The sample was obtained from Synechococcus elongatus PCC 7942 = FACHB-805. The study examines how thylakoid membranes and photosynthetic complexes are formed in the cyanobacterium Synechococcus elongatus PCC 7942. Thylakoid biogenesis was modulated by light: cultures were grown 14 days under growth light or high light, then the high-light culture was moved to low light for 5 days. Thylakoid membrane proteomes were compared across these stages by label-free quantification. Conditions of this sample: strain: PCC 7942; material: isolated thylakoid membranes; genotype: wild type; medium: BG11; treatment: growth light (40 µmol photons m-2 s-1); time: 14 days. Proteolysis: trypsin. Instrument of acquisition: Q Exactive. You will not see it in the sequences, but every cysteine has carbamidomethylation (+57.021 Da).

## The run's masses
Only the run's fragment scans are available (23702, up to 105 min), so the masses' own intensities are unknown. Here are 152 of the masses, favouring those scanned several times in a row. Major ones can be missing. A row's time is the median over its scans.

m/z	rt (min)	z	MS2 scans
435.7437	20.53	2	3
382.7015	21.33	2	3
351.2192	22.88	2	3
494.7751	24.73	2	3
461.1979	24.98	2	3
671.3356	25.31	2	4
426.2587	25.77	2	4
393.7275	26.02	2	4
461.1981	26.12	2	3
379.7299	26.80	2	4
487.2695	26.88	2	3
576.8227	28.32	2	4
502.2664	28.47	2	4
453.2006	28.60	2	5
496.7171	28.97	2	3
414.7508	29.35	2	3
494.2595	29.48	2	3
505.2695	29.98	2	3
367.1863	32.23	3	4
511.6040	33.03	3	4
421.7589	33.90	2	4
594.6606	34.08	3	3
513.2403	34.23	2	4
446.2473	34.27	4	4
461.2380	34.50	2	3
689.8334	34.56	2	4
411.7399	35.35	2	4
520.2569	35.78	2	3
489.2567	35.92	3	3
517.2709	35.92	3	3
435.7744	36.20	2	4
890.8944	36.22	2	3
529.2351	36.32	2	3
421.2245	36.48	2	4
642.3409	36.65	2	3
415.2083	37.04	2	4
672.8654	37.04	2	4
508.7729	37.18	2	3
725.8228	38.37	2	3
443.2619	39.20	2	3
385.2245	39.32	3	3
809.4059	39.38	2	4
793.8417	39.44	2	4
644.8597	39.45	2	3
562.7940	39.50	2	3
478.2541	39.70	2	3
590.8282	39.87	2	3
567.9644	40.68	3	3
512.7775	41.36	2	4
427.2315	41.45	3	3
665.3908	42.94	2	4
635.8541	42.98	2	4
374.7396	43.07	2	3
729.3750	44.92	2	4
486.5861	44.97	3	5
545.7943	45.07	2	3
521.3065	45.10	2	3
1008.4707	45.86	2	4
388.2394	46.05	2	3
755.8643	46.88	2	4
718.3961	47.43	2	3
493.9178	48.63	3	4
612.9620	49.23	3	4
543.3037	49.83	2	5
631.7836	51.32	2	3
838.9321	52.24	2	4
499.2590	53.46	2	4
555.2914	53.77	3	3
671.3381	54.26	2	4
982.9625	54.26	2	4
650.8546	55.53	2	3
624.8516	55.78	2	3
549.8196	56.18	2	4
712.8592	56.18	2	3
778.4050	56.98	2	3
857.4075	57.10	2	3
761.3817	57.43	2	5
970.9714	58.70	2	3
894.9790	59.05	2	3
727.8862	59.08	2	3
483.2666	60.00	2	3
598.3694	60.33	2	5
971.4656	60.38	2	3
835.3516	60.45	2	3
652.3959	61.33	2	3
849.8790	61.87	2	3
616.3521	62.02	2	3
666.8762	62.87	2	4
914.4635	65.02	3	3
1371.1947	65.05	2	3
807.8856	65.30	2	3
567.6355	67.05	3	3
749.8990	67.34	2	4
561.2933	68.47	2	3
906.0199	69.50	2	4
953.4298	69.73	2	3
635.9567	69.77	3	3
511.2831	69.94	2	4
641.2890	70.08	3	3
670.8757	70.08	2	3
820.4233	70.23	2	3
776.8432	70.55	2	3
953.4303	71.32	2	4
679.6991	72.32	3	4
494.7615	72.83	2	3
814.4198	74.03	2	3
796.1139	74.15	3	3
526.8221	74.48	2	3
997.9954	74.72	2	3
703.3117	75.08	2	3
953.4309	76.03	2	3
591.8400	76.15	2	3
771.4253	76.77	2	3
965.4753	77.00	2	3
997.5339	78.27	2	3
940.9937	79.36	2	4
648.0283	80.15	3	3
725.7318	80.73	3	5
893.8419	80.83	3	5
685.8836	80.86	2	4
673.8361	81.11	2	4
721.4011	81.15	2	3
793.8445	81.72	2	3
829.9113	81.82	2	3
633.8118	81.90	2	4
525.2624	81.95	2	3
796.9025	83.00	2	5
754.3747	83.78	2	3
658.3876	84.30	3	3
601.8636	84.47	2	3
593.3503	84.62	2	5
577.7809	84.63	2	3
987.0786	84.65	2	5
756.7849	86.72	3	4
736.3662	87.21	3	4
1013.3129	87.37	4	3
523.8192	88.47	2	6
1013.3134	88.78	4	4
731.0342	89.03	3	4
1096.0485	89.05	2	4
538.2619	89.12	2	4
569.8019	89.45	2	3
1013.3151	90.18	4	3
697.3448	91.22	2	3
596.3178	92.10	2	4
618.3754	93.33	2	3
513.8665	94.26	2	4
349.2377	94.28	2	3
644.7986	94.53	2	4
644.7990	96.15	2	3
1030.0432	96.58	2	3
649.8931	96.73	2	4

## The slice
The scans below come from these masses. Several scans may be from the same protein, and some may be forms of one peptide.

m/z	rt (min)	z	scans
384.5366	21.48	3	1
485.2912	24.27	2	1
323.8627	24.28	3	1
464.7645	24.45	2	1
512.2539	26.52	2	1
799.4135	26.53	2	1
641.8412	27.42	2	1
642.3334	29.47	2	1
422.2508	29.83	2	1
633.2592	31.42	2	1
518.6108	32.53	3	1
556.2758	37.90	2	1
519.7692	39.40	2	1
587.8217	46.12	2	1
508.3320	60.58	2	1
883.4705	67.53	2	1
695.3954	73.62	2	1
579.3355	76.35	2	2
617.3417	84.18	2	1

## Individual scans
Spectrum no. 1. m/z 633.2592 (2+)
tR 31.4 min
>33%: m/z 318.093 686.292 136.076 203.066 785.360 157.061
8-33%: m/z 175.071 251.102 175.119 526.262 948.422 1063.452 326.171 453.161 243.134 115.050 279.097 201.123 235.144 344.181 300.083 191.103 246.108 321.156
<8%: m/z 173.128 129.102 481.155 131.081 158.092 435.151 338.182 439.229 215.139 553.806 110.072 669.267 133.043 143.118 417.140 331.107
Explained peaks: Imm-C(cam) 133.043 | Imm-Y 136.076 | y1-NH3 158.092 | a2 175.071 | y1 175.119 | b2 203.066 | internal DY-CO 251.102 | internal DY 279.097 | b3-H2O 300.083 | b3 318.093 | y2-NH3 321.156 | y2 338.182 | y3 439.229 | a4 453.161 | b4 481.155 | y4 526.262 | y5-NH3 669.267 | y5 686.292 | y6 785.360 | y7 948.422 | y8 1063.452
Candidate: SDDYVCSTYR 0.99

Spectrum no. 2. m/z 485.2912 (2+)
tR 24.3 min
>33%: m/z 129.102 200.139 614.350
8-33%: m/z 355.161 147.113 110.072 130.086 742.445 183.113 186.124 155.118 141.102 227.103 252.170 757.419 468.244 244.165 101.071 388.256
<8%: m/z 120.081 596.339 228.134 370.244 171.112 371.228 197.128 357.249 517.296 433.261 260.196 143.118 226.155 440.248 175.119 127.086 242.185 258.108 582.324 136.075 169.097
Explained peaks: Imm-Q 101.071 | y1-H2O 129.102 | y1-NH3 130.086 | y1 147.113 | a2 200.139 | internal KP 226.155 | internal PE 227.103 | b2 228.134 | y2-H2O 242.185 | internal EQ 258.108 | y2 260.196 | internal PEQ 355.161 | y3-H2O 370.244 | y3-NH3 371.228 | y3 388.256 | internal PEQL 468.244 | y4 517.296 | b5 582.324 | y5-H2O 596.339 | y5 614.350 | y6 742.445
Candidate: NIKPEQLK 0.99

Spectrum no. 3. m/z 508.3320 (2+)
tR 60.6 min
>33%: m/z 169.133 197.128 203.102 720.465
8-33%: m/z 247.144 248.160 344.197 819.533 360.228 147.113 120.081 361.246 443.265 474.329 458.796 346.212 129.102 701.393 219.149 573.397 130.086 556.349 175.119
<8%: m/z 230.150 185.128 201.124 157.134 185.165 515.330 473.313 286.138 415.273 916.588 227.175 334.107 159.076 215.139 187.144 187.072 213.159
Explained peaks: Imm-F 120.081 | y1-H2O 129.102 | y1-NH3 130.086 | y1 147.113 | a2 169.133 | internal VI-CO 185.165 | internal LT-CO 187.144 | b2 197.128 | internal VI 213.159 | internal LT 215.139 | internal VF-CO 219.149 | internal IL 227.175 | y2-H2O 230.150 | internal VF 247.144 | y2 248.160 | internal PVF 344.197 | internal VFV 346.212 | internal FVI 360.228 | y3 361.246 | a4 415.273 | b4 443.265 | y8++ 458.796 | internal FVIL 473.313 | y4 474.329 | internal PVFVI 556.349 | y5 573.397 | y6 720.465 | y7 819.533 | y8 916.588
Candidate: VPVFVILTK 0.99

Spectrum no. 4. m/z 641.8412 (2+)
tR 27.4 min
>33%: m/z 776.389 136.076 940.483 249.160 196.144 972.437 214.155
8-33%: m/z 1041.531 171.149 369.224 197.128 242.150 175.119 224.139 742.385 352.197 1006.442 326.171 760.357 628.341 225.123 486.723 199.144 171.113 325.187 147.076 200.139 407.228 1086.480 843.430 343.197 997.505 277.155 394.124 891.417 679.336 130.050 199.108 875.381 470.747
Explained peaks: internal TP-CO 171.113 | y1 175.119 | internal TP 199.108 | a2 214.155 | b2-H2O 224.139 | b2-NH3 225.123 | b2 242.150 | b3-H2O 325.187 | b3-NH3 326.171 | b3 343.197 | y3-NH3 352.197 | y3 369.224 | y9++ 470.747 | y6 628.341 | y7 742.385 | y8 843.430 | y9 940.483 | y10 1041.531
Candidate: QLTPTNGTTPPR 0.99

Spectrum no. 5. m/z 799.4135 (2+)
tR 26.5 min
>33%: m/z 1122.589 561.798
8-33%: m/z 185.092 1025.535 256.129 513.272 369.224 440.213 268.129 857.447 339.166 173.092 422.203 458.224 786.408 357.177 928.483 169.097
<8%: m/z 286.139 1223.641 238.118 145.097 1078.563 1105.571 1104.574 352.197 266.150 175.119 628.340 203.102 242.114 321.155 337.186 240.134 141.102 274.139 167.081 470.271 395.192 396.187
Explained peaks: internal PA-CO 141.102 | a2 145.097 | internal PA 169.097 | b2 173.092 | y1 175.119 | internal TT-H2O 185.092 | internal TT 203.102 | internal PAA 240.134 | b3-H2O 256.129 | internal PPA 266.150 | b3 274.139 | internal PPAA 337.186 | y3-NH3 352.197 | b4-H2O 357.177 | y3 369.224 | b5-H2O 458.224 | y4 470.271 | y11++ 513.272 | y12++ 561.798 | y6 628.340 | y8 786.408 | y9 857.447 | y10 928.483 | y11 1025.535 | y12-H2O 1104.574 | y12-NH3 1105.571 | y12 1122.589 | y13 1223.641
Candidate: ATTTTPPAAGTGTTPPR 0.99

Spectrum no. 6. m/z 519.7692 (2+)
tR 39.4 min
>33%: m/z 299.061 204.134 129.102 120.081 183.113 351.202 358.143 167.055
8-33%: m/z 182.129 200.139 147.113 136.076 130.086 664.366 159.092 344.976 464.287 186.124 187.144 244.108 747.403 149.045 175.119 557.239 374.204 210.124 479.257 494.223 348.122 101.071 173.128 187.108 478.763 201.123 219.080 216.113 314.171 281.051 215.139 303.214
Explained peaks: a1 101.071 | Imm-F 120.081 | y1-H2O 129.102 | y1-NH3 130.086 | y1 147.113 | y2-H2O 186.124 | y2-NH3 187.108 | a2 200.139 | y2 204.134 | b2-H2O 210.124 | internal AEL 314.171 | internal M[Oxidation]AE 348.122 | y3 351.202 | b3-NH3 358.143 | y4 464.287 | b5-H2O 557.239 | y6 664.366 | y7-CH4SO 747.403
Candidate: QVM[Oxidation]AELFGK 0.99

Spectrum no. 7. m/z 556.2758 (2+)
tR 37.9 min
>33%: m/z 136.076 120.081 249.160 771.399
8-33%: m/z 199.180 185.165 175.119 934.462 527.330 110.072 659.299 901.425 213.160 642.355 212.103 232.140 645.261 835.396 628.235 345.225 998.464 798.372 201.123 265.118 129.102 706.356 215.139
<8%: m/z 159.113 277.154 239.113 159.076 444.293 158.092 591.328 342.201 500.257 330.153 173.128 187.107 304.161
Explained peaks: Imm-Y 136.076 | y1-NH3 158.092 | y1 175.119 | y2 232.140 | a2 249.160 | b2 277.154 | y3 345.225 | y4 444.293 | y5-CH4SO 527.330 | y5 591.328 | y6-CH4SO 642.355 | y6 706.356 | y7-CH4SO 771.399 | y7 835.396 | y8-CH4SO 934.462 | y8 998.464
Candidate: IYEDM[Oxidation]VLGR 0.99

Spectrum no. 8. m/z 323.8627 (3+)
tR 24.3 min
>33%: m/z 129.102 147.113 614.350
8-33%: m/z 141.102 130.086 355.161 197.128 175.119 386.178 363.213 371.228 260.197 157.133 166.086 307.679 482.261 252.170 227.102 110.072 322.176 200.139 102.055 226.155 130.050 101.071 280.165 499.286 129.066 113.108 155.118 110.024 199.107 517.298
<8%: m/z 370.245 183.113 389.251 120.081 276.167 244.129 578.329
Same neutral mass as scan 2, in a different charge state and at about the same time. Shared peaks include that scan's y1, y2, y4 and y5.
Explained peaks: Imm-Q 101.071 | Imm-E 102.055 | y1-H2O 129.102 | y1-NH3 130.086 | y1 147.113 | a2 200.139 | y2 260.197 | y5++ 307.679 | internal PEQ 355.161 | y6-NH3++ 363.213 | y3-H2O 370.245 | y3-NH3 371.228 | y4-H2O 499.286 | y4 517.298 | y5 614.350
Candidate: NIKPEQLK 0.98

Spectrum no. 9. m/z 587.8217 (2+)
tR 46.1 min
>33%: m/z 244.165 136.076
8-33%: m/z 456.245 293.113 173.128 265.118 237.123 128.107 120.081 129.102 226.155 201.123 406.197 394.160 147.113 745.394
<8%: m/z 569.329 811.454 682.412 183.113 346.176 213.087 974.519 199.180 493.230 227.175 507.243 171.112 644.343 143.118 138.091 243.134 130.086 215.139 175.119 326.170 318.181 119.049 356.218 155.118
Explained peaks: y1-H2O 129.102 | y1-NH3 130.086 | Imm-Y 136.076 | y1 147.113 | a2 173.128 | b2-H2O 183.113 | internal II-CO 199.180 | b2 201.123 | internal PD 213.087 | internal EI-CO 215.139 | y2-H2O 226.155 | internal II 227.175 | internal TY-CO 237.123 | internal EI 243.134 | y2 244.165 | internal TY 265.118 | internal YE 293.113 | internal IPD 326.170 | b3-H2O 346.176 | internal EII 356.218 | internal TYE 394.160 | internal YEI 406.197 | y4 456.245 | b4 493.230 | internal TYEI 507.243 | y5 569.329 | y6 682.412 | y7 811.454 | y8 974.519
Candidate: VTYEIIPDPK 0.99

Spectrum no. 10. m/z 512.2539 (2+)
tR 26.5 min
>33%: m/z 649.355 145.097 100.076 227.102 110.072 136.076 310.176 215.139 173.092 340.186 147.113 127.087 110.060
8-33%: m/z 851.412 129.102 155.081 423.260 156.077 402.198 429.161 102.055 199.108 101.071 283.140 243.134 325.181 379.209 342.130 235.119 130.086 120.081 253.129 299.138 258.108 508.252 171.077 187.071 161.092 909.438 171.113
Explained peaks: Imm-E 102.055 | y1-H2O 129.102 | y1-NH3 130.086 | Imm-Y 136.076 | a2 145.097 | y1 147.113 | b2-H2O 155.081 | b2 173.092 | y2 310.176 | y5++ 325.181 | internal PEI 340.186 | internal DPE 342.130 | y3 423.260 | internal SDPE 429.161 | y5 649.355 | y7 851.412
Candidate: ATSDPEIYK 0.99

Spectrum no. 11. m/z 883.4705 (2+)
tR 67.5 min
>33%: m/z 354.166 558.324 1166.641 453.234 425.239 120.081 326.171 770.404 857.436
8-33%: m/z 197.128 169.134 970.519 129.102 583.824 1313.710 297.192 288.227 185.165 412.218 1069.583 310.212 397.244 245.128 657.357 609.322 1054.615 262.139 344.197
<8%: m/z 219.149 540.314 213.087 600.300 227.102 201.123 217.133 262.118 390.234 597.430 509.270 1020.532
Explained peaks: no assignments
Candidate: no confident match

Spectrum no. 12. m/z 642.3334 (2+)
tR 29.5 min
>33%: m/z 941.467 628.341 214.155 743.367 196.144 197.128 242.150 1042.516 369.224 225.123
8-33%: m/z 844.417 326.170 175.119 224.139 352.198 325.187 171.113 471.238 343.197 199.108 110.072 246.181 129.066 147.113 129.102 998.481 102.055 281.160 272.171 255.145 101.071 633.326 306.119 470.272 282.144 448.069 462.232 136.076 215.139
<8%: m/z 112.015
Relative to scan 4, this peptide measures about 0.98 Da heavier. Recurring here: scan 4's b2, b3, y1, y3 and y6. Shifted by that mass, divided by the ion's charge: that scan's y7 to 743.367, y8 to 844.417, y9 to 941.467, y9++ to 471.238, y10 to 1042.516.
Explained peaks: a1 101.071 | internal TP-CO 171.113 | y1 175.119 | internal LT-H2O 197.128 | internal TP 199.108 | a2 214.155 | internal LT 215.139 | b2-H2O 224.139 | b2-NH3 225.123 | b2 242.150 | y2-NH3 255.145 | y2 272.171 | b3-H2O 325.187 | b3-NH3 326.170 | b3 343.197 | y3-NH3 352.198 | y3 369.224 | y9-H2O++ 462.232 | y4 470.272 | y9++ 471.238 | y6 628.341 | p-H2O++ 633.326 | y7 743.367 | y8 844.417 | y9 941.467 | y10 1042.516
Candidate: QLTPTN[Deamidated]GTTPPR 0.99

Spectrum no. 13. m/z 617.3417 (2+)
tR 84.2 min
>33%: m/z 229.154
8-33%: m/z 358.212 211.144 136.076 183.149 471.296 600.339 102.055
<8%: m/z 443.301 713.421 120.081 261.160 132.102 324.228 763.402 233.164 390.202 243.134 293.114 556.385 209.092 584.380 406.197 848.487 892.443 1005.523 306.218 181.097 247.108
Explained peaks: Imm-E 102.055 | Imm-F 120.081 | y1 132.102 | Imm-Y 136.076 | a2 183.149 | b2 211.144 | y2 229.154 | internal LF-CO 233.164 | internal LE 243.134 | internal LF 261.160 | internal EY 293.114 | b3-H2O 306.218 | b3 324.228 | internal PLF 358.212 | internal FLE 390.202 | internal LEY 406.197 | a4 443.301 | b4 471.296 | a5 556.385 | b5 584.380 | internal PLFLE 600.339 | b6 713.421 | internal PLFLEY 763.402 | y7-H2O 892.443 | b8 1005.523
Candidate: IPLFLEYEPL 0.99

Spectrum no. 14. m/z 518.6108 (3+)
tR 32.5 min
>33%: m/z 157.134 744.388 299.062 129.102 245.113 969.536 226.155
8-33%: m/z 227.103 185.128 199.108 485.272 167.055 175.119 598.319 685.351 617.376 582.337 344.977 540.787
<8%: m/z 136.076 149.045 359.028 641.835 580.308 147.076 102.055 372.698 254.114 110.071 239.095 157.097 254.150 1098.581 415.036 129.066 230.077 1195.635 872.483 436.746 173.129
Explained peaks: Imm-E 102.055 | a2 157.134 | y1 175.119 | b2 185.128 | internal PE-CO 199.108 | internal PK 226.155 | internal PE 227.103 | b3-H2O 254.150 | y6++ 372.698 | y7++ 436.746 | y8++ 485.272 | y9-H2O++ 540.787 | y10++ 598.319 | y11++ 641.835 | y12++ 685.351 | y6 744.388 | y7 872.483 | y8 969.536 | y9 1098.581 | y10 1195.635
Candidate: AISSPEPKPEELTR 0.99

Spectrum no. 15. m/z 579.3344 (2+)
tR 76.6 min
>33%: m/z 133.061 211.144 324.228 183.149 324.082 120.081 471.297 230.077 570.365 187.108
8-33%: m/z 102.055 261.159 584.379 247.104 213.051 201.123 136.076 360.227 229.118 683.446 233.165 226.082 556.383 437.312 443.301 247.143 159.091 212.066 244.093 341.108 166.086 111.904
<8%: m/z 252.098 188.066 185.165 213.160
Explained peaks: Imm-E 102.055 | Imm-F 120.081 | y1 133.061 | a2 183.149 | internal VE-CO 201.123 | b2 211.144 | internal EN-H2O 226.082 | internal VE 229.118 | y2-NH3 230.077 | internal LF-CO 233.165 | internal EN 244.093 | y2 247.104 | internal FV 247.143 | internal LF 261.159 | b3 324.228 | internal LFV 360.227 | b4 437.312 | internal PILF 471.297 | a5 556.383 | internal PILFV 570.365 | b5 584.379 | b6 683.446
Candidate: LPILFVVENN 0.99

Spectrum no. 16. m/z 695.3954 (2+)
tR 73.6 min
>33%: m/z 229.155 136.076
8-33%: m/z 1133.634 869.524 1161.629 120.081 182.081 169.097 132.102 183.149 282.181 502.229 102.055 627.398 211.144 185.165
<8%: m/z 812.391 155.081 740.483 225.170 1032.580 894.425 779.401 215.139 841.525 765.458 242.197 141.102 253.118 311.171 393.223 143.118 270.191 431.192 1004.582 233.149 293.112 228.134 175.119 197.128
Relative to scan 13, the neutral mass is about 156.11 Da heavier. The peaks in common include scan 13's y1 and y2. Shifted by that mass: that scan's b4 to 627.398 (b5 here), b5 to 740.483 (b6 here), b6 to 869.524 (b7 here), b8 to 1161.629 (b9 here).
Explained peaks: Imm-E 102.055 | Imm-F 120.081 | y1 132.102 | Imm-Y 136.076 | y2-H2O 211.144 | y2 229.155 | a2 242.197 | b2 270.191 | internal EY 293.112 | b5 627.398 | b6 740.483 | a7 841.525 | b7 869.524 | b8 1032.580 | a9 1133.634 | b9 1161.629
Candidate: RIPLFLEYEPL 0.99

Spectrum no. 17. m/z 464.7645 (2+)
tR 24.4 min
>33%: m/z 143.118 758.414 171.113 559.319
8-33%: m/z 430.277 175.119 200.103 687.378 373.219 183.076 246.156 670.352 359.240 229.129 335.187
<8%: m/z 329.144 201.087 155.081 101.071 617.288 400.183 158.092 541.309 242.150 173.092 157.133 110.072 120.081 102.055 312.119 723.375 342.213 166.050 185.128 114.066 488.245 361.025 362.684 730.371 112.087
Explained peaks: Imm-Q 101.071 | Imm-E 102.055 | Imm-R-NH3 112.087 | a2 143.118 | internal AI-CO 157.133 | y1-NH3 158.092 | b2 171.113 | internal EA-CO 173.092 | y1 175.119 | internal EA-H2O 183.076 | internal AI 185.128 | internal AQ 200.103 | internal EA 201.087 | y2-NH3 229.129 | b3 242.150 | y2 246.156 | internal AQE 329.144 | y6-H2O++ 335.187 | y3-NH3 342.213 | y3 359.240 | internal AQEA 400.183 | y4 430.277 | y5-H2O 541.309 | y5 559.319 | y6-NH3 670.352 | y6 687.378 | y7 758.414
Candidate: AVAQEAIAR 0.99

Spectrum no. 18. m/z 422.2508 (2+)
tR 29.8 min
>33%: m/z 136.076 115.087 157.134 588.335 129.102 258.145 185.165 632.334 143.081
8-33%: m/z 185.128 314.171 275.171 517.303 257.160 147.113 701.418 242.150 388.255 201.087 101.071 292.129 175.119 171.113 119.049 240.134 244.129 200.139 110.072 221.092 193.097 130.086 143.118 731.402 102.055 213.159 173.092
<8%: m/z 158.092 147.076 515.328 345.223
Explained peaks: Imm-Q 101.071 | Imm-E 102.055 | a2 115.087 | y1-H2O 129.102 | y1-NH3 130.086 | b2 143.081 | y1 147.113 | y2-H2O 257.160 | y2-NH3 258.145 | y2 275.171 | internal LAE 314.171 | y3 388.255 | y4 517.303 | y5 588.335 | y6 701.418
Candidate: AALAELQK 0.99

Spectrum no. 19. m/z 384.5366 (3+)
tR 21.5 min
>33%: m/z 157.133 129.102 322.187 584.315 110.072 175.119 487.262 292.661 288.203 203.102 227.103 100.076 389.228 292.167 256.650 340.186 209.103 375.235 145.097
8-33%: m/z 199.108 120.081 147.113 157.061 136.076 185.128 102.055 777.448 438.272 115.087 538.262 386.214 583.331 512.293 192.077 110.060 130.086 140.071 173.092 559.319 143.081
Against scan 10, the neutral mass is about 128.09 Da heavier. The peaks in common include that scan's b2 and y1. Moved by the same mass, divided by the ion's charge: scan 10's y2 to 438.272 (y3 here), y5 to 777.448 (y6 here), y5++ to 389.228 (y6++ here).
Explained peaks: Imm-E 102.055 | y1-H2O 129.102 | y1-NH3 130.086 | Imm-Y 136.076 | a2 145.097 | y1 147.113 | b2 173.092 | y6++ 389.228 | y3 438.272 | y6 777.448
Candidate: ATSDPEIYKK 0.80

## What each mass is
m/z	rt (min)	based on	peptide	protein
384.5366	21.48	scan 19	ATSDPEIYKK (uncertain)	pdhA, if the peptide is right
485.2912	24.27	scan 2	NIKPEQLK	Tic22-like (Q31M27)
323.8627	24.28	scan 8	NIKPEQLK	Tic22-like (Q31M27)
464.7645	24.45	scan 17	AVAQEAIAR	pdhA
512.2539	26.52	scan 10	ATSDPEIYK	pdhA
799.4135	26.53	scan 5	ATTTTPPAAGTGTTPPR	Tic22-like (Q31M27)
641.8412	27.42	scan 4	QLTPTNGTTPPR	Tic22-like (Q31M27)
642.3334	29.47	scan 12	QLTPTN[Deamidated]GTTPPR	Tic22-like (Q31M27)
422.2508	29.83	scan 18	AALAELQK	Tic22-like (Q31M27)
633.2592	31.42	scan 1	SDDYVCSTYR	pdhA
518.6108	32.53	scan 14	AISSPEPKPEELTR	pdhA
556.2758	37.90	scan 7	IYEDM[Oxidation]VLGR	pdhA
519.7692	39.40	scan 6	QVM[Oxidation]AELFGK	pdhA
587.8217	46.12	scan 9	VTYEIIPDPK	Tic22-like (Q31M27)
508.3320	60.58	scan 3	VPVFVILTK	Tic22-like (Q31M27)
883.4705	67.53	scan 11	unknown	-
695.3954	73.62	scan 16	RIPLFLEYEPL	Tic22-like (Q31M27)
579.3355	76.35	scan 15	LPILFVVENN	pdhA
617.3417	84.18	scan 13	IPLFLEYEPL	Tic22-like (Q31M27)

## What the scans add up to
- Scans 1, 6, 7, 10, 14, 15 and 17: 7 peptides of Pyruvate dehydrogenase E1 component subunit alpha (pdhA, Q31LU5). These scans cover residues 25-33, 71-80, 94-102, 186-195, 206-214, 236-244 and 323-336 of its 342 residues. Scan 19 may belong here too.
- Scans 2, 3, 4, 5, 8, 9, 12, 13, 16 and 18: 8 peptides of Tic22-like (Synpcc7942_1862, Q31M27). These scans cover residues 44-52, 84-91, 126-135, 149-156, 194-204 and 267-295 of its 307 residues.